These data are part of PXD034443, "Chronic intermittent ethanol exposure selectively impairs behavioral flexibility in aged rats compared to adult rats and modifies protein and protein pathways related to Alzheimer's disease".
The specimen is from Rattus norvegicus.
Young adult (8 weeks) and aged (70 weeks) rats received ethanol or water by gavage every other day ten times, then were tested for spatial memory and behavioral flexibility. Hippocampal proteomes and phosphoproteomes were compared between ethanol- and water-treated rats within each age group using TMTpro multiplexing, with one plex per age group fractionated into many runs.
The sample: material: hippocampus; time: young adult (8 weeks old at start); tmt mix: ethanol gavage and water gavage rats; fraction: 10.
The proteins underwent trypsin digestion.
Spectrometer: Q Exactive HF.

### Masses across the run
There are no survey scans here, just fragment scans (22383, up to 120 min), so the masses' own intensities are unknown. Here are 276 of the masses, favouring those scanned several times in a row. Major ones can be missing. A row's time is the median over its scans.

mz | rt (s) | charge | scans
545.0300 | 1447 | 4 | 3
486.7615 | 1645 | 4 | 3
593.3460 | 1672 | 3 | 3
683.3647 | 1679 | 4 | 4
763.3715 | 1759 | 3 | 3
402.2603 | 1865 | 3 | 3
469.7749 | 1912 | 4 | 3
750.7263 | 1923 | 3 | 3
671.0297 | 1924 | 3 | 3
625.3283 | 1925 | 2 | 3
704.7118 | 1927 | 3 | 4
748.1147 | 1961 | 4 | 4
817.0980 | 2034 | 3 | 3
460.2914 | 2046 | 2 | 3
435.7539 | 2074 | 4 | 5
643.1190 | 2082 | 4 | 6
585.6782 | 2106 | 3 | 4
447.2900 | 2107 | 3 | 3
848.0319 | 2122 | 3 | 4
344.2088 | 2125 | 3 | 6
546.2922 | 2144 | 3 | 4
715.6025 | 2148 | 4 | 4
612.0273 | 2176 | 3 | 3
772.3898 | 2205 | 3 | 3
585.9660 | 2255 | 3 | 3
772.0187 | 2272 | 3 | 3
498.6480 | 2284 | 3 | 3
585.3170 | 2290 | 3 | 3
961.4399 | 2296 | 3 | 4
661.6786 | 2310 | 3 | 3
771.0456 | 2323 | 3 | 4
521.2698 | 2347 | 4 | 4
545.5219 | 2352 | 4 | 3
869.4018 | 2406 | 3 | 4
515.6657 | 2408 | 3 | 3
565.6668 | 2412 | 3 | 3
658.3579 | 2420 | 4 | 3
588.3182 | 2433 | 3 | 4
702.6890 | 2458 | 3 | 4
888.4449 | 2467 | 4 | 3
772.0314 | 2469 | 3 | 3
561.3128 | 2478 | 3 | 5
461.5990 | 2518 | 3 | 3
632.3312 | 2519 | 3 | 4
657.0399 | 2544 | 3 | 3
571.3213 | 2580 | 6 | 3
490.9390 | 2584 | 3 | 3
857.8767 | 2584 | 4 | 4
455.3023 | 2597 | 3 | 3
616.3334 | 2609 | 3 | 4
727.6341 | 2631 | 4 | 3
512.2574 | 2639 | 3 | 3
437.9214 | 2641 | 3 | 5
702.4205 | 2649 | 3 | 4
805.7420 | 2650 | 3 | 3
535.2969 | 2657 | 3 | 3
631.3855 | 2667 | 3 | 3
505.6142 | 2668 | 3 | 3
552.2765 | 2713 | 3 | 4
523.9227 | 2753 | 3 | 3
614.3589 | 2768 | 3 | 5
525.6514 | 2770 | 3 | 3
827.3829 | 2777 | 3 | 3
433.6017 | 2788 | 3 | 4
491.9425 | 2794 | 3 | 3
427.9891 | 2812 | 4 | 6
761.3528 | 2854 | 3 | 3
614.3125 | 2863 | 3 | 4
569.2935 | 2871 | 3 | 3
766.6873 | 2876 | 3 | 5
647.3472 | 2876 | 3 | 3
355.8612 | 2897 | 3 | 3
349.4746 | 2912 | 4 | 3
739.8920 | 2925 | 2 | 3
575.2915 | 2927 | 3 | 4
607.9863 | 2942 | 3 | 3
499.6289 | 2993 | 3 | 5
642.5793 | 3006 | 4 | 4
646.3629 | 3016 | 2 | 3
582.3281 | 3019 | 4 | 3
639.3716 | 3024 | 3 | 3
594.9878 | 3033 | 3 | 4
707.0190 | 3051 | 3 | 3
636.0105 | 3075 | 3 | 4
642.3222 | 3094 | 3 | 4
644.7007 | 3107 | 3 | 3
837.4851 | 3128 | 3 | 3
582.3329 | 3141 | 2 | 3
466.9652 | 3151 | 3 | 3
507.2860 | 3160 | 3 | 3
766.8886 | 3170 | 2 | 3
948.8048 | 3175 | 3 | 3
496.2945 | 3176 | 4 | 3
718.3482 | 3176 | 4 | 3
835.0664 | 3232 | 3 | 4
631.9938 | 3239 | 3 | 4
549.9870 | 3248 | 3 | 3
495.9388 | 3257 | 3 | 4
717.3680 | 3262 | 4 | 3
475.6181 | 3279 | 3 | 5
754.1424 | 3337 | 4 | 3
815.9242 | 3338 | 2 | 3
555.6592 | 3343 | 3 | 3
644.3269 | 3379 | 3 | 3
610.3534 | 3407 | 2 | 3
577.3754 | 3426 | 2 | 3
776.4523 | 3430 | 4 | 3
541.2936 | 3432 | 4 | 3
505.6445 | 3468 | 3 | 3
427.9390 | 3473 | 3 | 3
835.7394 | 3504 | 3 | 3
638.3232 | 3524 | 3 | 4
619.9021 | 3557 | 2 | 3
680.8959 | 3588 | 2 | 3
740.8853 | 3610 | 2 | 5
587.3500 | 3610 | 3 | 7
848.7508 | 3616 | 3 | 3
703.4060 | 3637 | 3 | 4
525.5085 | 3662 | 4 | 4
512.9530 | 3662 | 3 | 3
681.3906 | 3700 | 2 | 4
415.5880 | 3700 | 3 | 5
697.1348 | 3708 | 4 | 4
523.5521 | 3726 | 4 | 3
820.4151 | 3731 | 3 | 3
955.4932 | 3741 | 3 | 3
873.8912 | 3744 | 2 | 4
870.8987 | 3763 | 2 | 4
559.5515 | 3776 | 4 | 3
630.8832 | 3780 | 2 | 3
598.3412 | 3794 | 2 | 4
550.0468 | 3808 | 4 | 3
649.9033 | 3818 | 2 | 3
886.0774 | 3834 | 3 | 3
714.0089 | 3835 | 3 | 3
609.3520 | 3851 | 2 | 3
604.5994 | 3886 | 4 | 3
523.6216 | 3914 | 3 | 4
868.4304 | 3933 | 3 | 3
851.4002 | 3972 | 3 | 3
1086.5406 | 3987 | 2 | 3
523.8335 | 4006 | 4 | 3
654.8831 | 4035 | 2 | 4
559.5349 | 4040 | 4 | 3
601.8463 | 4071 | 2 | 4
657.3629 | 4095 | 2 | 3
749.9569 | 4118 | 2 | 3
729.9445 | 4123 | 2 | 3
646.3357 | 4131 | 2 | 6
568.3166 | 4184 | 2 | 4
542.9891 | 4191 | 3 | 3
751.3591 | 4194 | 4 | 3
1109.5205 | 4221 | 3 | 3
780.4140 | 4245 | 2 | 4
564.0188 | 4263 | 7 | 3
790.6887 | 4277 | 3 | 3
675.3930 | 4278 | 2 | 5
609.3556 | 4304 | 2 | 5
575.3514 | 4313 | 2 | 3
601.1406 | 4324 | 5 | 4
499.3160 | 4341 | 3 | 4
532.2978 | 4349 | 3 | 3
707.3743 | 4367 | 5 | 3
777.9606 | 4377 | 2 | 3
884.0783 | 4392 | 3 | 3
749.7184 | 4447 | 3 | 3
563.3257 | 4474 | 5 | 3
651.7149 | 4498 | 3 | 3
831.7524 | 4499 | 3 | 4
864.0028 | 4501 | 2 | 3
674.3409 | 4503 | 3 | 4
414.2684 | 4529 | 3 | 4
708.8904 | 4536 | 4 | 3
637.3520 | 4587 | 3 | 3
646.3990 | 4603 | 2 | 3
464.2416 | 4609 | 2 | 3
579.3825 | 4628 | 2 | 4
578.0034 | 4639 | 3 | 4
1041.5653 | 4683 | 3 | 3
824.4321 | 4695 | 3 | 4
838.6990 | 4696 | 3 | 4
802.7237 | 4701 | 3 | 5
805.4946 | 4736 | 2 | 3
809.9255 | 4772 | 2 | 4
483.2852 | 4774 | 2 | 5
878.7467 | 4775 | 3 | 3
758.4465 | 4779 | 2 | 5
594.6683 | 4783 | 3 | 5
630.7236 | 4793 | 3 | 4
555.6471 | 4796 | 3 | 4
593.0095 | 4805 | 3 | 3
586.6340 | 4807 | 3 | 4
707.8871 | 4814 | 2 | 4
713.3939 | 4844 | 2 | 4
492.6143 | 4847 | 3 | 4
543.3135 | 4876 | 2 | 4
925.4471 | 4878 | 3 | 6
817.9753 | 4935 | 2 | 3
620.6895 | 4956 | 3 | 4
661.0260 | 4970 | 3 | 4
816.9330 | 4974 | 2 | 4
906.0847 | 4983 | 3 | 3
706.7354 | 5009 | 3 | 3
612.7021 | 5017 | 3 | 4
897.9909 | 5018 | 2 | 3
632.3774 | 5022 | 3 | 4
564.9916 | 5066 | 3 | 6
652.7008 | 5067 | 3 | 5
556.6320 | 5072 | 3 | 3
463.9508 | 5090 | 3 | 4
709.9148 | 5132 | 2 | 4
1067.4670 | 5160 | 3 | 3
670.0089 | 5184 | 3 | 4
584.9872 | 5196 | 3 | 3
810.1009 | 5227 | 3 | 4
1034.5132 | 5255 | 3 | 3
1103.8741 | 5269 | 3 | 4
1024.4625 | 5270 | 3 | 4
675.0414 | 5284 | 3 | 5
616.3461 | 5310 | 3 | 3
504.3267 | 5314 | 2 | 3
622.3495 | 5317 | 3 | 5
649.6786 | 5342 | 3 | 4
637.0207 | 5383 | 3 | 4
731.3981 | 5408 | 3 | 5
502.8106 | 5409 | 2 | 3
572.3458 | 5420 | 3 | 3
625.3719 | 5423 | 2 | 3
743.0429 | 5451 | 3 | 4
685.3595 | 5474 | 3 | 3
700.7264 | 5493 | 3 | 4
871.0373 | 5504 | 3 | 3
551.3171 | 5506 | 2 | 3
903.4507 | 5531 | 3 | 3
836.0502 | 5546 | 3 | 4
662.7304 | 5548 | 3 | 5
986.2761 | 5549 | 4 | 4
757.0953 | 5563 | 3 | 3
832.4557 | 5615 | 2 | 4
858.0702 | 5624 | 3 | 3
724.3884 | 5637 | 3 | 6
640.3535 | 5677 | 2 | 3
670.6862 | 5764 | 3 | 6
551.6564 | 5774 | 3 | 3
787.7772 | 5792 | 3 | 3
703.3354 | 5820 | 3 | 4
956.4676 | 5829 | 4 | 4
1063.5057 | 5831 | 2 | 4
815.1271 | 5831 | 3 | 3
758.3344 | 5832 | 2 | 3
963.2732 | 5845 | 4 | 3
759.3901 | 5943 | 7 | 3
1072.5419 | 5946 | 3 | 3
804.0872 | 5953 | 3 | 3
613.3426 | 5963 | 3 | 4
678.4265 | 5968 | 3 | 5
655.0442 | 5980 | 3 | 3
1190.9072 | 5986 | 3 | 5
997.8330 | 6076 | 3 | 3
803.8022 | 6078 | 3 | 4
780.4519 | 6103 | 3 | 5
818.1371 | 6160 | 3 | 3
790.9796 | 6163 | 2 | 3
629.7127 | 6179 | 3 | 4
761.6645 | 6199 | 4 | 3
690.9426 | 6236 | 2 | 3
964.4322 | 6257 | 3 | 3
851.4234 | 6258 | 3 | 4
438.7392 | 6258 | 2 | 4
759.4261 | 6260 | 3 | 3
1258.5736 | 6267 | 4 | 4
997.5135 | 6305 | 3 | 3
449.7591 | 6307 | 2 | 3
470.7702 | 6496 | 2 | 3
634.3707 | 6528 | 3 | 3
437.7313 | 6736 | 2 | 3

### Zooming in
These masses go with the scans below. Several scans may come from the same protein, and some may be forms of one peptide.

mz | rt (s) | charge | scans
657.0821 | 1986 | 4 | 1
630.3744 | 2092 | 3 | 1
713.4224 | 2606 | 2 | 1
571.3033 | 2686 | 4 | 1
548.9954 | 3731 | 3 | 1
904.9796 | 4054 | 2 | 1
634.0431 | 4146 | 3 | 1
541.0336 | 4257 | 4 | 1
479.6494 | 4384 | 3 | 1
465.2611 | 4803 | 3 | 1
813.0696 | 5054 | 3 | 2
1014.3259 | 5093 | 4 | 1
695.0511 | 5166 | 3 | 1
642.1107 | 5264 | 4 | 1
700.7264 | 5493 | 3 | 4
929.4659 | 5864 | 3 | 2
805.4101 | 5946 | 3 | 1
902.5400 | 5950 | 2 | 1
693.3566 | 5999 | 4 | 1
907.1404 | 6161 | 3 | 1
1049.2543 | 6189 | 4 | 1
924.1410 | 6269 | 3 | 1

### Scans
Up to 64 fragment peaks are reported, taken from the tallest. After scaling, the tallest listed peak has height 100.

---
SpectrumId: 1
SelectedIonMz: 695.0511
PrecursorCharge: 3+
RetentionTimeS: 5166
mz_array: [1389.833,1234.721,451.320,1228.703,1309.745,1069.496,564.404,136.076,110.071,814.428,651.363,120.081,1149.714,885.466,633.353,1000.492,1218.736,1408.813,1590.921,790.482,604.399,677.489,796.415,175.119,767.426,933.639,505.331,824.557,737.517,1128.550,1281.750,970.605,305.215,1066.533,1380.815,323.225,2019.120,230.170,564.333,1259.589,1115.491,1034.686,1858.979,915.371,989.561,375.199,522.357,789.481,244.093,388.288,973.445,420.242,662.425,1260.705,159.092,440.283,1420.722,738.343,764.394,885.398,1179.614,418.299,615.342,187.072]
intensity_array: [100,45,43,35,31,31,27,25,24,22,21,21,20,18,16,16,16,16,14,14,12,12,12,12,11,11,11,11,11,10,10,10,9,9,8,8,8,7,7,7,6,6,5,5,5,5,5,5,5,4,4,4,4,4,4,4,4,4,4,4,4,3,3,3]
Matched peaks:
y1 +K[+304.2071] 451.320
y2 +L 564.404
y3 +L 677.489
y4 +F 824.557
b3 +[+304.2071]-GTT 564.333
b4 +S 651.363
b5 +Y 814.428
b6 +A 885.466
b7 +D 1000.492
b8 +Q 1128.550
b9 +M 1259.589
b4-18 633.353
b5-18 796.415
imm(F) 120.081
imm(Y) 136.076
cleaved tag 305.215
Proposed peptide: [+304.2071]-GTTSYADQMFLLK[+304.2071] (prob. 99%)
Protein: Transient receptor potential cation channel, subfamily C, member 4 associated protein (Trpc4ap, A6KI52)

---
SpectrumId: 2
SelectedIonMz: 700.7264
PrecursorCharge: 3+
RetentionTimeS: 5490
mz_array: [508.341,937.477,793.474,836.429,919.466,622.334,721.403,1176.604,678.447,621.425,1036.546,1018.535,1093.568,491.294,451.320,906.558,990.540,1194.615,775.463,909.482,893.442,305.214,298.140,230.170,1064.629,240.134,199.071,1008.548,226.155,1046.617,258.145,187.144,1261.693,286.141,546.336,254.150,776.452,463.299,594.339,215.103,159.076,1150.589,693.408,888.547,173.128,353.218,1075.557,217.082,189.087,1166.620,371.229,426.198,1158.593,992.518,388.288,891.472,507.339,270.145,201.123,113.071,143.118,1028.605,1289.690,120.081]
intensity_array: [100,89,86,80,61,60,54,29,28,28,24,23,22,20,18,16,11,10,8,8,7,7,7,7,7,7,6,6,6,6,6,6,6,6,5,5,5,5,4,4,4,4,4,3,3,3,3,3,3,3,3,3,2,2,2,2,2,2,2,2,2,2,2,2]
Matched peaks:
y1 +K[+304.2071] 451.320
y2 +G 508.341
y3 +L 621.425
y4 +G 678.447
y5 +N[+0.9840] 793.474
y6 +L 906.558
y8 +GT 1064.629
b1 +[+304.2071]-W 491.294
b2 +M 622.334
b3 +V 721.403
b4 +D 836.429
b5 +T 937.477
b6 +V 1036.546
b7 +G 1093.568
b8 +T 1194.615
y5-17 776.452
y8-18 1046.617
b5-18 919.466
b6-18 1018.535
b7-18 1075.557
b8-18 1176.604
b9-18 1289.690
a1 463.299
a2 594.339
a3 693.408
a5 909.482
a6 1008.548
a8 1166.620
internal-GT 159.076
internal-TV-28 173.128
internal-DT-28 189.087
internal-DT-18 199.071
internal-TV 201.123
internal-VD 215.103
internal-DT 217.082
internal-TVG-18 240.134
internal-TVG 258.145
internal-LN[+0.9840]G 286.141
internal-VGTL 371.229
cleaved tag 305.214
Proposed peptide: [+304.2071]-WMVDTVGTLN[+0.9840]GLGK[+304.2071] (prob. 99%)
Protein: Solute carrier family 7, member 14 (Slc7a14, D3ZSU3)

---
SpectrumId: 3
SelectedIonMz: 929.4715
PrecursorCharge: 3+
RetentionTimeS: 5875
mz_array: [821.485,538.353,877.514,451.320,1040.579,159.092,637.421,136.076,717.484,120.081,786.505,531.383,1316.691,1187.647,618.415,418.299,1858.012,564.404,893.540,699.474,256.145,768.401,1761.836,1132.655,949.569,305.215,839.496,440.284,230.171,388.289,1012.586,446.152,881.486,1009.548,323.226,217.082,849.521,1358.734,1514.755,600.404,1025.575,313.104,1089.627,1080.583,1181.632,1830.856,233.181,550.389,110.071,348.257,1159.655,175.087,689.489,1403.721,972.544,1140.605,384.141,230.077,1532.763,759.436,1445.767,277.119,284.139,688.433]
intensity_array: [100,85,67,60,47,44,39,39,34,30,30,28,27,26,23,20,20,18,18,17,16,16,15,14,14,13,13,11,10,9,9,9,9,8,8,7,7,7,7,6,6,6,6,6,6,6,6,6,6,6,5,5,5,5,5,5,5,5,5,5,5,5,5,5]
Matched peaks:
y1 +K[+304.2071] 451.320
y2 +S 538.353
y3 +V 637.421
y4 +W[+15.9949] 839.496
y5 +W 1025.575
y6 +D 1140.605
b1 +[+304.2071]-L 418.299
b2 +I 531.383
b3 +S 618.415
b4 +V 717.484
b5 +C[+57.0215] 877.514
b6 +Y 1040.579
b7 +F 1187.647
b8 +E 1316.691
b9 +S 1403.721
b10 +E 1532.763
b12 +ND 1761.836
y4-18 821.485
b3-18 600.404
b4-18 699.474
b10-18 1514.755
a4 689.489
a5 849.521
a6 1012.586
a7 1159.655
internal-ES 217.082
internal-ND 230.077
internal-FE 277.119
internal-SEND 446.152
imm(F) 120.081
imm(Y) 136.076
imm(W) 159.092
cleaved tag 305.215
Proposed peptide: [+304.2071]-LISVC[+57.0215]YFESENDWW[+15.9949]VSK[+304.2071] (prob. 90%)
Protein: Actin-related protein 2/3 complex subunit 1A (Arpc1a, Q99PD4)

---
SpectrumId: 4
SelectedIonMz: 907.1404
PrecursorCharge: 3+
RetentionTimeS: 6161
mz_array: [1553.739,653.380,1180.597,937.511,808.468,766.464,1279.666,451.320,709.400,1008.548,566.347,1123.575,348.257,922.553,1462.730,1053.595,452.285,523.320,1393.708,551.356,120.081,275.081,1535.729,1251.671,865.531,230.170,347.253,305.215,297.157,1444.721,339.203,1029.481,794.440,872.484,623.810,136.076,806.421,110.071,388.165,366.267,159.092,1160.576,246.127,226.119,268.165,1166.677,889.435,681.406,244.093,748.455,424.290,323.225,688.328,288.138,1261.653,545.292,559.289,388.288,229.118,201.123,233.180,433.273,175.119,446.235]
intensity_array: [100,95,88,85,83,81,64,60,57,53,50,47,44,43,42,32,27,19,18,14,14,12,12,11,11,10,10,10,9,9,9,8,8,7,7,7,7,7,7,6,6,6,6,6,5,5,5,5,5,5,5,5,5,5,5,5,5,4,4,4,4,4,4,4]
Matched peaks:
y1 +K[+304.2071] 451.320
y2 +N[+0.9840] 566.347
y3 +S 653.380
y4 +L 766.464
y5 +V 865.531
y5^2 433.273
y6 +G 922.553
y7 +M 1053.595
y8 +I 1166.677
b1 +[+304.2071]-F 452.285
b2 +A 523.320
b3 +W 709.400
b4 +V 808.468
b5 +E 937.511
b6 +A 1008.548
b7 +D 1123.575
b8 +G 1180.597
b9 +V 1279.666
b10 +N 1393.708
b11 +C[+57.0215] 1553.739
y4-18 748.455
b9-18 1261.653
b11-18 1535.729
a1 424.290
a3 681.406
a9 1251.671
internal-LS 201.123
internal-VE 229.118
internal-ADG 244.093
internal-NC[+57.0215] 275.081
internal-MGV 288.138
internal-NC[+57.0215]I 388.165
imm(F) 120.081
imm(W) 159.092
cleaved tag 305.215
Proposed peptide: [+304.2071]-FAWVEADGVNC[+57.0215]IMGVLSN[+0.9840]K[+304.2071] (prob. 99%)
Protein: V-type proton ATPase subunit H (Atp6v1h, A0A8I5ZWI2)

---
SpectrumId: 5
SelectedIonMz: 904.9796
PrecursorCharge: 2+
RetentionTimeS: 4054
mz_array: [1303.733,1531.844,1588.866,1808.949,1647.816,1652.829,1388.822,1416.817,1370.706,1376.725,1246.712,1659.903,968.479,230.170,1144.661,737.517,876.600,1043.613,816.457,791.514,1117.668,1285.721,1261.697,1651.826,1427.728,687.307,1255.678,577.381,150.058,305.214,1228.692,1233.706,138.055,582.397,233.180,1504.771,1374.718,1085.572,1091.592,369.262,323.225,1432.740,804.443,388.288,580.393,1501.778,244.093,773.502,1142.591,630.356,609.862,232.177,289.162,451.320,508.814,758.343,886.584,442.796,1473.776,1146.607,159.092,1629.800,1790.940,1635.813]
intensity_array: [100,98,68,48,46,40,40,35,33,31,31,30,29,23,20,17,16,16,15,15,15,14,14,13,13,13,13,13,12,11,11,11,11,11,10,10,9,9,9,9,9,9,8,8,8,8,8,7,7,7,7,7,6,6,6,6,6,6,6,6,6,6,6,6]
Matched peaks:
y1 +M 150.058
b1 +[+304.2071]-K[+304.2071] 737.517
b5 1246.712
b6 +G 1303.733
b7 +I 1416.817
b8 +D 1531.844
b9 +G 1588.866
b10 +A 1659.903
b5-18 1228.692
b6-18 1285.721
a7 1388.822
p 1808.949
internal-DGA 244.093
cleaved tag 305.214
Proposed peptide: [+304.2071]-K[+304.2071]FC[+57.0215]TTGIDGAM (prob. 99%)
Protein: Actin-related protein 2/3 complex subunit 1A (Arpc1a, Q99PD4)

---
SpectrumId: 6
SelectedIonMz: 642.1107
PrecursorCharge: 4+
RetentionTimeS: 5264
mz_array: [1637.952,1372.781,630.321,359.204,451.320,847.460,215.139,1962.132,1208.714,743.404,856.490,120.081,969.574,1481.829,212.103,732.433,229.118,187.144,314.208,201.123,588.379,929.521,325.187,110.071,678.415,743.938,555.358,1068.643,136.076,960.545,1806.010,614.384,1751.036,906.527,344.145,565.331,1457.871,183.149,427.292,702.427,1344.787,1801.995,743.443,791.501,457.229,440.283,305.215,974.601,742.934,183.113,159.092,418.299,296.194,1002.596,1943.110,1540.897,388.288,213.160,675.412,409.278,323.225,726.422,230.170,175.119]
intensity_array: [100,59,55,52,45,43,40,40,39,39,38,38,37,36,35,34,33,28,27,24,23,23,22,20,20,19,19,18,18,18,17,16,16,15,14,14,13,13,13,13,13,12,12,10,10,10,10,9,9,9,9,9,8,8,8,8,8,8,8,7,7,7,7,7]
Matched peaks:
y1 +K[+304.2071] 451.320
y2 +H 588.379
y3 +S 675.412
y4 +G 732.433
y5 +D 847.460
y6 +I 960.545
b1 +[+304.2071]-L 418.299
imm(H) 110.071
imm(F) 120.081
imm(Y) 136.076
cleaved tag 305.215
Proposed peptide: [+304.2071]-LDLDFPNLPYLIDGSHK[+304.2071] (prob. 90%)
Protein: Glutathione S-transferase (Gstm6, F7F2N4)

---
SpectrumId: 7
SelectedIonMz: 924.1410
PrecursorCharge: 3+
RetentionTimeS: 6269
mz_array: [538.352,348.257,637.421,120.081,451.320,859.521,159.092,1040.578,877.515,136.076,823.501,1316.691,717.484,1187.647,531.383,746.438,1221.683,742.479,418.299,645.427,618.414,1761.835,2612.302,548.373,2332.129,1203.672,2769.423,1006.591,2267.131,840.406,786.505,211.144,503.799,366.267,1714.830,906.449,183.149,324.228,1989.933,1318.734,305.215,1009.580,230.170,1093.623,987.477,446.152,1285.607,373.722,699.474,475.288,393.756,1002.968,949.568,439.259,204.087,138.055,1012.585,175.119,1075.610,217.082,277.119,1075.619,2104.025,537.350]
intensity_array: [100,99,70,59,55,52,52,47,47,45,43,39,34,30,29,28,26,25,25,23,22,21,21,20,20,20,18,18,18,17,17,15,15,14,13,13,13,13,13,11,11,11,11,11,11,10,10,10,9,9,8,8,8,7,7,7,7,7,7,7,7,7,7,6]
Compared with scan 3, the neutral mass is about 15.99 Da lighter. Recurring here: scan 3's b5, b6, b7, b8, b12, y1, y2 and y3. Moved by the same mass: scan 3's y4 to 823.501, y5 to 1009.580.
Matched peaks:
y1 +K[+304.2071] 451.320
y2 +S 538.352
y3 +V 637.421
y4 +W 823.501
y5 +W 1009.580
b1 +[+304.2071]-L 418.299
b2 +I 531.383
b3 +S 618.414
b4 +V 717.484
b5 +C[+57.0215] 877.515
b6 +Y 1040.578
b7 +F 1187.647
b8 +E 1316.691
b12 1761.835
b4-18 699.474
a6 1012.585
internal-ES 217.082
internal-FE 277.119
internal-SEND 446.152
imm(F) 120.081
imm(Y) 136.076
imm(W) 159.092
cleaved tag 305.215
Proposed peptide: [+304.2071]-LISVC[+57.0215]YFESENDWWVSK[+304.2071] (prob. 99%)
Protein: Actin-related protein 2/3 complex subunit 1A (Arpc1a, Q99PD4)

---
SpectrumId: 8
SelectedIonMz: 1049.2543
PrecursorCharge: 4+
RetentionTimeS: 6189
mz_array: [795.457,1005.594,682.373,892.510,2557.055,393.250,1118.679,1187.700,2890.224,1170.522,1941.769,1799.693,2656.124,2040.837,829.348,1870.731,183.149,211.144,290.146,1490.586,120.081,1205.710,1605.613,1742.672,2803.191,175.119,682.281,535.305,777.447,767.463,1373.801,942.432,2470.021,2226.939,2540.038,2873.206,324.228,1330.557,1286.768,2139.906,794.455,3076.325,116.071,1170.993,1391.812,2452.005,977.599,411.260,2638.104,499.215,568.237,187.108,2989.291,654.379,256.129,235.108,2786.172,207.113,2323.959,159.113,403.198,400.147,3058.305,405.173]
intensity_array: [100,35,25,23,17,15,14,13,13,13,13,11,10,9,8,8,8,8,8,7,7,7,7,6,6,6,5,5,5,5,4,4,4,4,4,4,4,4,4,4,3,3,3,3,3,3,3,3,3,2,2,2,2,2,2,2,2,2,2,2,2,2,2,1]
Matched peaks:
y1 +R 175.119
y2 +D 290.146
y3 +D 405.173
y4 +Y 568.237
y5 +N 682.281
y6 +F 829.348
y7 +L 942.432
y9 +PM 1170.522
y10 +C[+57.0215] 1330.557
y11 +C[+57.0215] 1490.586
y12 +D 1605.613
y13 +H 1742.672
y14 +G 1799.693
y15 +A 1870.731
y16 +A 1941.769
y17 +V 2040.837
y18 +V 2139.906
y19 +S 2226.939
y20^2 +N 1170.993
y21 +E 2470.021
y22 +S 2557.055
y23 +V 2656.124
y24 +F 2803.191
y25 +S 2890.224
y26 +V 2989.291
y27 +S 3076.325
b2 +[+304.2071]-TE 535.305
b3 +F 682.373
b4 +L 795.457
b5 +P 892.510
b6 +L 1005.594
b7 +L 1118.679
b8 +S 1205.710
b10 +VS 1391.812
y20-17 2323.959
y21-18 2452.005
y22-17 2540.038
y23-18 2638.104
y24-17 2786.172
y25-17 2873.206
y27-18 3058.305
b4-18 777.447
b8-18 1187.700
b9-18 1286.768
b10-18 1373.801
a3 654.379
a4 767.463
a6 977.599
internal-SV-28 159.113
internal-LP-28 183.149
internal-SV 187.108
internal-SF-28 207.113
internal-LP 211.144
internal-SF 235.108
internal-LPL 324.228
internal-PLLS 411.260
imm(F) 120.081
Proposed peptide: [+304.2071]-TEFLPLLSVSFVSENSVVAAGHDC[+57.0215]C[+57.0215]PMLFNYDDR (prob. 99%)
Protein: Actin-related protein 2/3 complex subunit 1A (Arpc1a, Q99PD4)

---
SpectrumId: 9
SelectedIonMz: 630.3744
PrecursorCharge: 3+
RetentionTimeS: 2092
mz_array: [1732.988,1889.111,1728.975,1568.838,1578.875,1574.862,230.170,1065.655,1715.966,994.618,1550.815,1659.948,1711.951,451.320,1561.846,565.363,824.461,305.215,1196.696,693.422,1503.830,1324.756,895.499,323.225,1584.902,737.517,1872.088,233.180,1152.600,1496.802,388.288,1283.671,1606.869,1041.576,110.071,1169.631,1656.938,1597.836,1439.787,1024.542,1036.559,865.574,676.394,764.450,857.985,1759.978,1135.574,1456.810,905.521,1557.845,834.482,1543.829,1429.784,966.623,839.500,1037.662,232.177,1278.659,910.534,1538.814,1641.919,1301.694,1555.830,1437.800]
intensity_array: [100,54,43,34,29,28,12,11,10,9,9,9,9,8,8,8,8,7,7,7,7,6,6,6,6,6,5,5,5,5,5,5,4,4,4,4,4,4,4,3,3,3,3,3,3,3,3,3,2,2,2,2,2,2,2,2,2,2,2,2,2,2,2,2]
Matched peaks:
y1 +K[+304.2071] 451.320
y2 +N 565.363
y3 +Q 693.422
y4 +M 824.461
y5 +A 895.499
y6 +E 1024.542
y7 +Q 1152.600
b1 +[+304.2071]-K[+304.2071] 737.517
b2 +Q 865.574
b3 +E 994.618
b4 +A 1065.655
b5 +M 1196.696
b6 +Q 1324.756
y3-17 676.394
y7-17 1135.574
a3 966.623
a4 1037.662
p 1889.111
cleaved tag 305.215
Proposed peptide: [+304.2071]-K[+304.2071]QEAMQNK[+304.2071] (prob. 99%)
Protein: non-specific serine/threonine protein kinase (Nek1, D3ZB99)

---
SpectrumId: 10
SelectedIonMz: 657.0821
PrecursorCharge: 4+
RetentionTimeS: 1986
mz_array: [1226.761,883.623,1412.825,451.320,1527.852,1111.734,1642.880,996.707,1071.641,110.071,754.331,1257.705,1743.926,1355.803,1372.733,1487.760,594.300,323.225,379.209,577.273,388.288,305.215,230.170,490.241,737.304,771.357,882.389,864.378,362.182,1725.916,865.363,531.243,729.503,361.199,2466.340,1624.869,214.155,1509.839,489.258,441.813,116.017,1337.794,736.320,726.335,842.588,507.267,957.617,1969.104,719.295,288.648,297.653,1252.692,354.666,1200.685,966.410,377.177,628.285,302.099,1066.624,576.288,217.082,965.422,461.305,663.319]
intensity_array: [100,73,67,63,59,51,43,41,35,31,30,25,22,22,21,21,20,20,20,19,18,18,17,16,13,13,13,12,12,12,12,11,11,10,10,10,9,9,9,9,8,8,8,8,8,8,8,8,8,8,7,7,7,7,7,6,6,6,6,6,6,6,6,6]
Matched peaks:
y1 +K[+304.2071] 451.320
y2 +K[+304.2071] 883.623
y3 +L 996.707
y4 +D 1111.734
y5 +D 1226.761
y6 +E 1355.803
y7 +G 1412.825
y8 +D 1527.852
y9 +D 1642.880
y10 +T 1743.926
b3 +QLH 379.209
b4 +Q 507.267
b5 +S 594.300
b5^2 297.653
b6 +C[+57.0215] 754.331
b7 +Q 882.389
y6-18 1337.794
y8-18 1509.839
y9-18 1624.869
y10-18 1725.916
b3-18 361.199
b3-17 362.182
b4-18 489.258
b4-17 490.241
b5-18 576.288
b5-17 577.273
b5-18^2 288.648
b6-18 736.320
b6-17 737.304
b7-18 864.378
b7-17 865.363
b8-18 965.422
b8-17 966.410
a2 214.155
a6 726.335
internal-TD 217.082
internal-DGE 302.099
imm(H) 110.071
cleaved tag 305.215
Proposed peptide: QLHQSC[+57.0215]QTDDGEDDLK[+304.2071]K[+304.2071] (prob. 99%)
Protein: COP9 signalosome complex subunit 2 (Cops2, P61203)

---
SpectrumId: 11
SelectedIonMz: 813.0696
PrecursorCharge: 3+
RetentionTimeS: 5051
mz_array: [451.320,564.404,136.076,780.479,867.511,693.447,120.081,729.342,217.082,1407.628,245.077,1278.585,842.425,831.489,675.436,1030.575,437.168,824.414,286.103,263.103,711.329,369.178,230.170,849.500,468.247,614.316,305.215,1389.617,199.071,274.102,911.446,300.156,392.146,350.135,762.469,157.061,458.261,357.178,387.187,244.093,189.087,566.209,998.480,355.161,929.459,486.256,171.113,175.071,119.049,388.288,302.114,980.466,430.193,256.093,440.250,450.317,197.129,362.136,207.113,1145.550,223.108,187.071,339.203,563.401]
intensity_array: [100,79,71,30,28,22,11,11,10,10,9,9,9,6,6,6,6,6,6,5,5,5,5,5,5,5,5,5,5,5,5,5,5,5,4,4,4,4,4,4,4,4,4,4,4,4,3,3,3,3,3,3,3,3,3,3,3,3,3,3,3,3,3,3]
Matched peaks:
y1 +K[+304.2071] 451.320
y2 +L 564.404
y3 +E 693.447
y4 +S 780.479
y5 +S 867.511
y6 +Y 1030.575
b2 +LG 171.113
b3 +E 300.156
b4 +S 387.187
b5 +V 486.256
b6 +Q 614.316
b7 +D 729.342
b8 +L 842.425
b9 +S 929.459
b12 +SFD 1278.585
b13 +E 1407.628
y3-18 675.436
y4-18 762.469
y5-18 849.500
b4-18 369.178
b5-18 468.247
b7-18 711.329
b8-18 824.414
b9-18 911.446
b10-18 998.480
b11-18 1145.550
b13-18 1389.617
a5 458.261
internal-SS-18 157.061
internal-SS 175.071
internal-GE 187.071
internal-ES-28 189.087
internal-ES-18 199.071
internal-ES 217.082
internal-QD 244.093
internal-DE 245.077
internal-GES-18 256.093
internal-FD 263.103
internal-GES 274.102
internal-SFD 350.135
internal-QDL 357.178
internal-FDE 392.146
internal-SVQD 430.193
internal-SSFD 437.168
imm(F) 120.081
imm(Y) 136.076
cleaved tag 305.215
Proposed peptide: LGESVQDLSSFDEYSSELK[+304.2071] (prob. 99%)
Protein: V-type proton ATPase subunit H (Atp6v1h, A0A8I5ZWI2)

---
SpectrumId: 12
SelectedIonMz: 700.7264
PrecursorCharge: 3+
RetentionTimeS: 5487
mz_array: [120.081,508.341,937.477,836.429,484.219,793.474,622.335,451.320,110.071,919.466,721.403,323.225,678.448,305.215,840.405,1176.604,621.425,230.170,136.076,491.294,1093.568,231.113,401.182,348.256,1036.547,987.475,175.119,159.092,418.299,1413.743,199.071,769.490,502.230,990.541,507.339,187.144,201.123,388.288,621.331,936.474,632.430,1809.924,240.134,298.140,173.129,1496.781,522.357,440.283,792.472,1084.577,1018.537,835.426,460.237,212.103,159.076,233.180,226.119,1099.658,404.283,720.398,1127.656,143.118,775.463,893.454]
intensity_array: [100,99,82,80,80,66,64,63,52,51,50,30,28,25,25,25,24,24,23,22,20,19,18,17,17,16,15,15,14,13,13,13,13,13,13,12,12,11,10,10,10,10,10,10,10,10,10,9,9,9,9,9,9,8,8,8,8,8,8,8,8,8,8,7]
The same precursor as scan 2 and at about the same time. The peaks in common include that scan's b5, b6, b7, y1, y2, y3, y4 and y5.
Matched peaks:
y1 +K[+304.2071] 451.320
y2 +G 508.341
y3 +L 621.425
y4 +G 678.448
y5 +N[+0.9840] 793.474
b1 +[+304.2071]-W 491.294
b2 +M 622.335
b3 +V 721.403
b4 +D 836.429
b5 +T 937.477
b6 +V 1036.547
b7 +G 1093.568
b5-18 919.466
b6-18 1018.537
b8-18 1176.604
internal-GT 159.076
internal-TV-28 173.129
internal-TV 201.123
imm(W) 159.092
cleaved tag 305.215
Proposed peptide: [+304.2071]-WMVDTVGTLN[+0.9840]GLGK[+304.2071] (prob. 99%)
Protein: Solute carrier family 7, member 14 (Slc7a14, D3ZSU3)

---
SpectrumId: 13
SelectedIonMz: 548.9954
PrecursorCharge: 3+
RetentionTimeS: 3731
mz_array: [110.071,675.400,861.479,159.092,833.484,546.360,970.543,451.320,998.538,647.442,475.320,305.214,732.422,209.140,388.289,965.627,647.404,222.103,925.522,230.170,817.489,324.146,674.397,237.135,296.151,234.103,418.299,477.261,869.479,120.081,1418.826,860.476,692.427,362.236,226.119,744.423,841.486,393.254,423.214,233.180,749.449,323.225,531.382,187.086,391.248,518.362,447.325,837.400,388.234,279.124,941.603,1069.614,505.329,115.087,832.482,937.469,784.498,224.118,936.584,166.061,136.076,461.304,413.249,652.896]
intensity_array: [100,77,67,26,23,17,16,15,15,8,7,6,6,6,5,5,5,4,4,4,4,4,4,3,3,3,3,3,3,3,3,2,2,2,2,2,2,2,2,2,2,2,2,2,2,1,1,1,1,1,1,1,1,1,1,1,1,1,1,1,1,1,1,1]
Matched peaks:
y1 +K[+304.2071] 451.320
y3 +VP 647.442
y4 +H 784.498
b1 +[+304.2071]-G 362.236
b2 +L 475.320
b3 +A 546.360
b4 +E 675.400
b5 +W 861.479
b6 +H 998.538
a2 447.325
a3 518.362
a4 647.404
a5 833.484
a6 970.543
internal-HV-28 209.140
internal-HV 237.135
internal-WH-28 296.151
internal-WH 324.146
internal-WHV 423.214
imm(H) 110.071
imm(W) 159.092
cleaved tag 305.214
Proposed peptide: [+304.2071]-GLAEWHVPK[+304.2071] (prob. 99%)
Protein: Kynurenine/alpha-aminoadipate aminotransferase, mitochondrial (Aadat, Q64602)

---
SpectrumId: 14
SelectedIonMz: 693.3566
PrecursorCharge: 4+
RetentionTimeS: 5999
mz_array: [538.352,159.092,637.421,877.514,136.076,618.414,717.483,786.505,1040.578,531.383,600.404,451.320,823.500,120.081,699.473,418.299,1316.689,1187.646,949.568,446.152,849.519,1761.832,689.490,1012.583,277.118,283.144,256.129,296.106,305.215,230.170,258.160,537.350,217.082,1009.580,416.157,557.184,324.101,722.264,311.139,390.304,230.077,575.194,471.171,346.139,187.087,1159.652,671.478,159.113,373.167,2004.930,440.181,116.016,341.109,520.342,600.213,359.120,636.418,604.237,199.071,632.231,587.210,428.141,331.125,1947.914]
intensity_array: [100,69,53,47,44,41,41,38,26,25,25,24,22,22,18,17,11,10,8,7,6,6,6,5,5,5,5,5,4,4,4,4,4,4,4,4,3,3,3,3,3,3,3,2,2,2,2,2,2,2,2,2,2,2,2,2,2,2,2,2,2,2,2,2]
Same neutral mass as scan 7, at another charge, but 5 min earlier. The peaks in common include that scan's b7, b8, b12, y1, y2, y3, y4 and y5.
Matched peaks:
y1 +K[+304.2071] 451.320
y2 +S 538.352
y3 +V 637.421
y4 +W 823.500
y5 +W 1009.580
b1 +[+304.2071]-L 418.299
b2 +I 531.383
b3 +S 618.414
b4 +V 717.483
b5 +C[+57.0215] 877.514
b6 +Y 1040.578
b7 +F 1187.646
b8 +E 1316.689
b12 1761.832
b13 +W 1947.914
y2-18 520.342
b3-18 600.404
b4-18 699.473
a1 390.304
a4 689.490
a5 849.519
a6 1012.583
a7 1159.652
internal-ES-18 199.071
internal-ES 217.082
internal-ND 230.077
internal-FE 277.118
internal-YF-28 283.144
internal-C[+57.0215]Y-28 296.106
internal-YF 311.139
internal-C[+57.0215]Y 324.101
internal-SEN 331.125
internal-END-18 341.109
internal-END 359.120
internal-WW 373.167
internal-NDW 416.157
internal-YFE 440.181
internal-SEND 446.152
internal-C[+57.0215]YF 471.171
internal-C[+57.0215]YFE 600.213
imm(F) 120.081
imm(Y) 136.076
imm(W) 159.092
cleaved tag 305.215
Proposed peptide: [+304.2071]-LISVC[+57.0215]YFESENDWWVSK[+304.2071] (prob. 99%)
Protein: Actin-related protein 2/3 complex subunit 1A (Arpc1a, Q99PD4)

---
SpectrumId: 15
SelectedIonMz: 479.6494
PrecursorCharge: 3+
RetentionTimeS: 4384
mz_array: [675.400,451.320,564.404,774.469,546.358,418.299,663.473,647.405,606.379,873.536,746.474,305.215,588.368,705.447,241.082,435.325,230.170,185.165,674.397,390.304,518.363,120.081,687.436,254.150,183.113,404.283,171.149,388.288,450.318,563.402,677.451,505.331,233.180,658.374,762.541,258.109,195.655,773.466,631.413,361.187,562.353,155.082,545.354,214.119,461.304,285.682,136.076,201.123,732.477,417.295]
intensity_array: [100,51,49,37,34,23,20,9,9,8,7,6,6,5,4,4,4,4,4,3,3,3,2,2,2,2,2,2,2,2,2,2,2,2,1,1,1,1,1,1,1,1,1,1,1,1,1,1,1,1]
Matched peaks:
y1 +K[+304.2071] 451.320
y2 +L 564.404
y3 +V 663.473
y4 +V 762.541
b1 +[+304.2071]-L 418.299
b2 +Q 546.358
b3 +E 675.400
b4 +V 774.469
b5 +V 873.536
b3-17 658.374
a1 390.304
a2 518.363
a3 647.405
a4 746.474
internal-QE 258.109
cleaved tag 305.215
Proposed peptide: [+304.2071]-LQEVVLK[+304.2071] (prob. 99%)
Protein: Apoptosis-inducing factor 3 (Aifm3, D3ZF03)

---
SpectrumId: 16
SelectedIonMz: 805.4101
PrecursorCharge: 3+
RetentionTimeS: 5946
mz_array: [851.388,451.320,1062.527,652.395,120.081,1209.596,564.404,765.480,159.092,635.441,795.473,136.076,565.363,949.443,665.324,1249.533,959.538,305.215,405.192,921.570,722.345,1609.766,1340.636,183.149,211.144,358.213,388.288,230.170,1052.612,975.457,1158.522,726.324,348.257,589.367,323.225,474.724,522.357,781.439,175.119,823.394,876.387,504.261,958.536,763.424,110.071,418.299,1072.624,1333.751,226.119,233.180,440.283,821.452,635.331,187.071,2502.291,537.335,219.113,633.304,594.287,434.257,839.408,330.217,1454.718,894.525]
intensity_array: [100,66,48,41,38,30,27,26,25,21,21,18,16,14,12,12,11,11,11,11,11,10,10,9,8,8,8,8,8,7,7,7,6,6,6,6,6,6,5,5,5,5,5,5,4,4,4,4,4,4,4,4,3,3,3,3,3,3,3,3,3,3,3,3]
Matched peaks:
y1 +K[+304.2071] 451.320
y2 +N 565.363
y3 +S 652.395
y4 +L 765.480
y6 +GV 921.570
y7 +M 1052.612
b2 +FA 219.113
b3 +W 405.192
b4 +V 504.261
b5 +E 633.304
b8 +ADG 876.387
b9 +V 975.457
b11 +NC[+57.0215] 1249.533
imm(F) 120.081
imm(W) 159.092
cleaved tag 305.215
Proposed peptide: FAWVEADGVNC[+57.0215]IMGVLSNK[+304.2071] (prob. 99%)
Protein: V-type proton ATPase subunit H (Atp6v1h, A0A8I5ZWI2)

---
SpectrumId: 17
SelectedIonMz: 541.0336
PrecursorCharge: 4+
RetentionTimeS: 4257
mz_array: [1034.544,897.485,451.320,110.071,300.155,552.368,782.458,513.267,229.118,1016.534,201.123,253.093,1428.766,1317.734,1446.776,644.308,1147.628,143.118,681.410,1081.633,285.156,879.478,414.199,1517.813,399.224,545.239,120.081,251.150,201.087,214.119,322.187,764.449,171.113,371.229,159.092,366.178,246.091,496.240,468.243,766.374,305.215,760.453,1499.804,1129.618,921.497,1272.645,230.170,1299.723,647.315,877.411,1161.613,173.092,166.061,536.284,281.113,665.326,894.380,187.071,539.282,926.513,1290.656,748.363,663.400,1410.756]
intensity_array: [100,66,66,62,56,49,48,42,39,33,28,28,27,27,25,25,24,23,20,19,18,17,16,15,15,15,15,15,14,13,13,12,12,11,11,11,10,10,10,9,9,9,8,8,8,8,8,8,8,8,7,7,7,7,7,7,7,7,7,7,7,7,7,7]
Matched peaks:
y1 +K[+304.2071] 451.320
y2 +T 552.368
y3 +E 681.410
y4 +T 782.458
y5 +D 897.485
y6 +H 1034.544
y7 +I 1147.628
y9 +GI 1317.734
y10 +E 1446.776
y11 +A 1517.813
b2 +VE 229.118
b3 +A 300.155
b4 +V 399.224
b5 +N 513.267
b6 +M 644.308
y3-18 663.400
y4-18 764.449
y5-18 879.478
y6-18 1016.534
y7-18 1129.618
y9-18 1299.723
y10-18 1428.766
y11-18 1499.804
b5-17 496.240
a2 201.123
a4 371.229
internal-AV-28 143.118
internal-AV 171.113
internal-EA-28 173.092
internal-EG 187.071
internal-EA 201.087
internal-VN 214.119
internal-NM 246.091
internal-IH 251.150
internal-HD 253.093
internal-AVN 285.156
internal-IHD 366.178
internal-EAVN 414.199
imm(H) 110.071
cleaved tag 305.215
Proposed peptide: VEAVNMAEGIIHDTETK[+304.2071] (prob. 99%)
Protein: Stress-70 protein, mitochondrial (Hspa9, P48721)

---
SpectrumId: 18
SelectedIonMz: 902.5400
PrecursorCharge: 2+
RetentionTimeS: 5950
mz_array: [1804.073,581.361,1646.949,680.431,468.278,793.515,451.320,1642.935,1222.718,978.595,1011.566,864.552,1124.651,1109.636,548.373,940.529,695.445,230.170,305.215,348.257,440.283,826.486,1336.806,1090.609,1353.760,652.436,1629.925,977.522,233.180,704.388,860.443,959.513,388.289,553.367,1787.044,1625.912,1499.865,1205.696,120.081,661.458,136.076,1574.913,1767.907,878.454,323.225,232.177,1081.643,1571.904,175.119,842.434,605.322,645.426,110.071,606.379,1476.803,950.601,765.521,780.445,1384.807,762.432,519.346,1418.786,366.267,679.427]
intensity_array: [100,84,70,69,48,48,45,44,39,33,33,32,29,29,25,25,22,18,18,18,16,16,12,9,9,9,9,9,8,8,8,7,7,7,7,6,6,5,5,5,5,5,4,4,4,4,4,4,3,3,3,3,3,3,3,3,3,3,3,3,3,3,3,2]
Matched peaks:
y1 +K[+304.2071] 451.320
y3 +LM 695.445
y4 +M 826.486
y5 +N 940.529
y6 +A 1011.566
y7 +L 1124.651
y9 +LV 1336.806
b1 +[+304.2071]-Y 468.278
b2 +L 581.361
b3 +V 680.431
b4 +L 793.515
b5 +A 864.552
b6 +N 978.595
b7 +M 1109.636
b8 +L 1222.718
b9 +M 1353.760
b8-17 1205.696
a1 440.283
a2 553.367
a3 652.436
a4 765.521
a6 950.601
a7 1081.643
p 1804.073
imm(Y) 136.076
cleaved tag 305.215
Proposed peptide: [+304.2071]-YLVLANMLMK[+304.2071] (prob. 99%)
Protein: COP9 signalosome complex subunit 2 (Cops2, P61203)

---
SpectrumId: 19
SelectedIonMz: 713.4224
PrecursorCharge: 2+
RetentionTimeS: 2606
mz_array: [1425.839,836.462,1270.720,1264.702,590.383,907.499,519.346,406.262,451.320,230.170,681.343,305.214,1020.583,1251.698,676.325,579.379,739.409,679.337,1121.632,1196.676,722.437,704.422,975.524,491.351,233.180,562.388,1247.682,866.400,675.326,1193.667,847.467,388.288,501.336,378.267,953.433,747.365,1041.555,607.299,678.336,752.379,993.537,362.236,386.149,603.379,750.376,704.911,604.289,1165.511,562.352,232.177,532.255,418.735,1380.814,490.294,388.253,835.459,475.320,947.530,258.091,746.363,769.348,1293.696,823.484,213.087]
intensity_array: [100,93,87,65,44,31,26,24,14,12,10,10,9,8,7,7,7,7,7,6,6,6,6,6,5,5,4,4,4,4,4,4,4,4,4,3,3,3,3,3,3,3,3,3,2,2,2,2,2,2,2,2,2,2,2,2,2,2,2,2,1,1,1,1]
Matched peaks:
y1 +K[+304.2071] 451.320
y2 +Q 579.379
y3 +C[+57.0215] 739.409
y4 +P 836.462
y4^2 418.735
y5 +A 907.499
y6 +I 1020.583
b1 +[+304.2071]-T 406.262
b2 +I 519.346
b3 +A 590.383
b5 +PC[+57.0215] 847.467
b6 +Q 975.524
y2-17 562.352
b2-18 501.336
a1 378.267
a2 491.351
a3 562.388
a6 947.530
p-18^2 704.422
p-17^2 704.911
p 1425.839
internal-PC[+57.0215] 258.091
internal-PC[+57.0215]Q 386.149
cleaved tag 305.214
Proposed peptide: [+304.2071]-TIAPC[+57.0215]QK[+304.2071] (prob. 99%)
Protein: Stress-70 protein, mitochondrial (Hspa9, P48721)

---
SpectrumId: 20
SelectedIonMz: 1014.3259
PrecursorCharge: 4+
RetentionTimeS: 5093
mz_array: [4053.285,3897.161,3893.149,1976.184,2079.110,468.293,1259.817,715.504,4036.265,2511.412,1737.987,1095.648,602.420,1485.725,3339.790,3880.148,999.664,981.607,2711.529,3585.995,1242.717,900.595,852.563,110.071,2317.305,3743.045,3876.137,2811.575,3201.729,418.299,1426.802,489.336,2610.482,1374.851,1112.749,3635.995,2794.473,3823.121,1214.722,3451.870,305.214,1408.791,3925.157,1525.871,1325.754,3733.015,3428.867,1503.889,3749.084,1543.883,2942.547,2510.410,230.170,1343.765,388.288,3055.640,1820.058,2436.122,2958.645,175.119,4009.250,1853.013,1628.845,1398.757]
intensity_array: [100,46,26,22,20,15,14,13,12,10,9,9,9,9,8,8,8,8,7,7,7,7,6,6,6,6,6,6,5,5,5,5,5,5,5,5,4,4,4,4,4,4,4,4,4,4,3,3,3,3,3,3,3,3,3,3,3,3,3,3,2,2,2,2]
Matched peaks:
y1 +R 175.119
y4 +PPV 468.293
y5 +K[+304.2071] 900.595
y6 +V 999.664
y7 +I 1112.749
y8 +F 1259.817
y9 +D 1374.851
y10 +E 1503.889
y12 +AY 1737.987
y13 +D 1853.013
y15 +PE 2079.110
y16 +K[+304.2071] 2511.412
y17 +V 2610.482
y18 +T 2711.529
y23 3339.790
b1 +[+304.2071]-I 418.299
b2 +A 489.336
b3 +I 602.420
b4 +L 715.504
b5 +H 852.563
b6 +E 981.607
b7 +N 1095.648
b8 +F 1242.717
b9 +T 1343.765
b11 +TV 1543.883
b12 +K[+304.2071] 1976.184
b15 +PED 2317.305
b20 2942.547
b21 +I 3055.640
b26 3880.148
b9-18 1325.754
b10-18 1426.802
b11-18 1525.871
a8 1214.722
imm(H) 110.071
cleaved tag 305.214
Proposed peptide: [+304.2071]-IAILHENFTTVK[+304.2071]PEDAYEDFIVK[+304.2071]PPVR (prob. 99%)
Protein: Cytoplasmic dynein 1 light intermediate chain 2 (Dync1li2, Q62698)

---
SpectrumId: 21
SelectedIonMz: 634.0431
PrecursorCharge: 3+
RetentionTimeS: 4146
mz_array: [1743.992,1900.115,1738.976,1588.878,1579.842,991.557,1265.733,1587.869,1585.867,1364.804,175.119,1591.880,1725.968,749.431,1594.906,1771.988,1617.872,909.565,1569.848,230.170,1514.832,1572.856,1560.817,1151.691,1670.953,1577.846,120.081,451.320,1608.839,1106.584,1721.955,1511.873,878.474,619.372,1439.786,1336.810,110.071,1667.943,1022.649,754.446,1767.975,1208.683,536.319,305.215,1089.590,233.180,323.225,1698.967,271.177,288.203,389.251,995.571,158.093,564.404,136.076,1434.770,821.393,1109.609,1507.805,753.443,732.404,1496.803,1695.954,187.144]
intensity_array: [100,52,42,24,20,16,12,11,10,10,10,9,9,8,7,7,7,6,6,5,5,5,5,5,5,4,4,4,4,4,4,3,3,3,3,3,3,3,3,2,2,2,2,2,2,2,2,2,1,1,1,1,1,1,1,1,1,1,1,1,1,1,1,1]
Matched peaks:
y1 +R 175.119
y2 +I 288.203
y3 +T 389.251
y4 +F 536.319
y6 +NV 749.431
y7 +E 878.474
y8 +I 991.557
y9 +D 1106.584
b3 +[+304.2071]-GK[+304.2071]D 909.565
b4 +I 1022.649
b5 +E 1151.691
b6 +N 1265.733
b7 +V 1364.804
b8 +F 1511.873
y1-17 158.093
y2-17 271.177
y6-17 732.404
b9-18 1594.906
a7 1336.810
p 1900.115
imm(F) 120.081
cleaved tag 305.215
Proposed peptide: [+304.2071]-GK[+304.2071]DIENVFTIR (prob. 99%)
Protein: Apoptosis-inducing factor 3 (Aifm3, D3ZF03)

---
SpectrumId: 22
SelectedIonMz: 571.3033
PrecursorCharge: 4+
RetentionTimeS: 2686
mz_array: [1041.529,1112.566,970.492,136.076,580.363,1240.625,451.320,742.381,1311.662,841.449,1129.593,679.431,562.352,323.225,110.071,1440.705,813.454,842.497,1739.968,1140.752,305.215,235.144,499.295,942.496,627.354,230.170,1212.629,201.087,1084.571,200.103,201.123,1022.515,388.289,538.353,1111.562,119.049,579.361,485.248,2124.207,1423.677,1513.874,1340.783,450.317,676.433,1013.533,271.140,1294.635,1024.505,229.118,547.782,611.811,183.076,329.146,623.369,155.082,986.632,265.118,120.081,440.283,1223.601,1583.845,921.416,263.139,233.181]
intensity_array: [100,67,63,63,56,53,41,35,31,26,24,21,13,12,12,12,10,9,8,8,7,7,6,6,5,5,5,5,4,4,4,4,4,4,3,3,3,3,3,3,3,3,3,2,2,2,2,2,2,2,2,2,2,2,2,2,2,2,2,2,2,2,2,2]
Matched peaks:
y1 +K[+304.2071] 451.320
y2 +E 580.363
y3 +V 679.431
y4 +Y 842.497
b2 +[+304.2071]-GH 499.295
b3 +Q 627.354
b4 +D 742.381
b5 +V 841.449
b6 +E 970.492
b7 +A 1041.529
b8 +A 1112.566
b9 +Q 1240.625
b10 +A 1311.662
b11 +E 1440.705
y2-18 562.352
b7-17 1024.505
b8-18^2 547.782
b9-17 1223.601
b9-18^2 611.811
b10-17 1294.635
b11-17 1423.677
a5 813.454
a6 942.496
a7 1013.533
a8 1084.571
a9 1212.629
internal-EA-18 183.076
internal-AQ 200.103
internal-EA 201.087
internal-VE-28 201.123
internal-VE 229.118
internal-YV-28 235.144
internal-YV 263.139
internal-AAQ 271.140
internal-QAE 329.146
imm(H) 110.071
imm(Y) 136.076
cleaved tag 305.215
Proposed peptide: [+304.2071]-GHQDVEAAQAEYVEK[+304.2071] (prob. 99%)
Protein: a variant or close relative of Propionyl-CoA carboxylase beta chain, mitochondrial (Pccb, P07633)

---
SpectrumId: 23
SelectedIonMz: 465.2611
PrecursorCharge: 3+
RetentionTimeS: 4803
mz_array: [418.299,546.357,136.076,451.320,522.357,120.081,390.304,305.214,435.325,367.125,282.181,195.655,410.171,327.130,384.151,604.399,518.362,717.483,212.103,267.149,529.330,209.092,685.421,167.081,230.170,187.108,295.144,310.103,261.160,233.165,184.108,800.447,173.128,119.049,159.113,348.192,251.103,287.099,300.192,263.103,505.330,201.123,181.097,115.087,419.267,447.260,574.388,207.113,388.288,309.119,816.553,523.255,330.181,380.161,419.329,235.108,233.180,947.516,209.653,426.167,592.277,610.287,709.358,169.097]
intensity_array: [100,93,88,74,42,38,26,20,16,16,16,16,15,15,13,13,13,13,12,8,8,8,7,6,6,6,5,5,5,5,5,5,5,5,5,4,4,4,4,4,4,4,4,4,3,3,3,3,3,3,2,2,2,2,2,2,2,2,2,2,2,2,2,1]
Matched peaks:
y1 +K[+304.2071] 451.320
y2 +A 522.357
y3 +Y 685.421
y4 +D 800.447
y5 +F 947.516
b2 +VS 187.108
b3 +I 300.192
b4 +F 447.260
b6 +FD 709.358
y2-17 505.330
b2-18 169.097
b3-18 282.181
a2 159.113
a4 419.267
internal-SIF-18 330.181
internal-SIF 348.192
internal-FFD 410.171
internal-FDY 426.167
internal-IFFD 523.255
imm(F) 120.081
imm(Y) 136.076
cleaved tag 305.214
Proposed peptide: VSIFFDYAK[+304.2071] (prob. 99%)
Protein: V-type proton ATPase subunit H (Atp6v1h, A0A8I5ZWI2)

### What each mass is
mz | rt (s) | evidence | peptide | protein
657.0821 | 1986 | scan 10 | QLHQSC[+57.0215]QTDDGEDDLK[+304.2071]K[+304.2071] | Cops2
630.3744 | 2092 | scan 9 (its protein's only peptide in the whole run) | [+304.2071]-K[+304.2071]QEAMQNK[+304.2071] | Nek1 (rests on one peptide)
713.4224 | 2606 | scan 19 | [+304.2071]-TIAPC[+57.0215]QK[+304.2071] | Hspa9
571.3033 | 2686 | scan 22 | [+304.2071]-GHQDVEAAQAEYVEK[+304.2071] | a variant or close relative of Pccb
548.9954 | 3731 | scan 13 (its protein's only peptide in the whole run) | [+304.2071]-GLAEWHVPK[+304.2071] | Aadat (rests on one peptide)
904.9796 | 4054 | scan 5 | [+304.2071]-K[+304.2071]FC[+57.0215]TTGIDGAM | Arpc1a
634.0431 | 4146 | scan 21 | [+304.2071]-GK[+304.2071]DIENVFTIR | Aifm3
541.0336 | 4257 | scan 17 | VEAVNMAEGIIHDTETK[+304.2071] | Hspa9
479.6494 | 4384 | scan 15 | [+304.2071]-LQEVVLK[+304.2071] | Aifm3
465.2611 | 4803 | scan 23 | VSIFFDYAK[+304.2071] | Atp6v1h
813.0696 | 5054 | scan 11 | LGESVQDLSSFDEYSSELK[+304.2071] | Atp6v1h
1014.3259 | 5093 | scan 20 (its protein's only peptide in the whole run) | [+304.2071]-IAILHENFTTVK[+304.2071]PEDAYEDFIVK[+304.2071]PPVR | Dync1li2 (rests on one peptide)
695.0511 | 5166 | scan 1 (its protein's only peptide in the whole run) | [+304.2071]-GTTSYADQMFLLK[+304.2071] | Trpc4ap (rests on one peptide)
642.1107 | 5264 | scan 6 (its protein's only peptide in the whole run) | [+304.2071]-LDLDFPNLPYLIDGSHK[+304.2071] | Gstm6 (rests on one peptide)
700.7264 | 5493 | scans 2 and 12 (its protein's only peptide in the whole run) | [+304.2071]-WMVDTVGTLN[+0.9840]GLGK[+304.2071] | Slc7a14 (rests on one peptide)
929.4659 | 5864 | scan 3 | [+304.2071]-LISVC[+57.0215]YFESENDWW[+15.9949]VSK[+304.2071] | Arpc1a
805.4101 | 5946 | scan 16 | FAWVEADGVNC[+57.0215]IMGVLSNK[+304.2071] | Atp6v1h
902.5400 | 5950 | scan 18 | [+304.2071]-YLVLANMLMK[+304.2071] | Cops2
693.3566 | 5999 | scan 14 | [+304.2071]-LISVC[+57.0215]YFESENDWWVSK[+304.2071] | Arpc1a
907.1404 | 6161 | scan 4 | [+304.2071]-FAWVEADGVNC[+57.0215]IMGVLSN[+0.9840]K[+304.2071] | Atp6v1h
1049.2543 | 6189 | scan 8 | [+304.2071]-TEFLPLLSVSFVSENSVVAAGHDC[+57.0215]C[+57.0215]PMLFNYDDR | Arpc1a
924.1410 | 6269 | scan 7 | [+304.2071]-LISVC[+57.0215]YFESENDWWVSK[+304.2071] | Arpc1a

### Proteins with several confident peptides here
- Scans 3, 5, 7, 8 and 14: 3 peptides of Actin-related protein 2/3 complex subunit 1A (Arpc1a, Q99PD4). These scans cover residues 119-135, 244-277 and 342-352 of its 370 residues.
- Scans 4, 11, 16 and 23: 3 peptides of V-type proton ATPase subunit H (Atp6v1h, A0A8I5ZWI2). These scans cover residues 108-116, 216-234 and 342-360 of its 491 residues.
- Scans 10 and 18: 2 peptides of COP9 signalosome complex subunit 2 (Cops2, P61203). These scans cover residues 174-190 and 279-288 of its 443 residues.
- Scans 15 and 21: 2 peptides of Apoptosis-inducing factor 3 (Aifm3, D3ZF03). These scans cover residues 307-317 and 406-412 of its 604 residues.
- Scans 17 and 19: 2 peptides of Stress-70 protein, mitochondrial (Hspa9, P48721). These scans cover residues 362-368 and 579-595 of its 679 residues.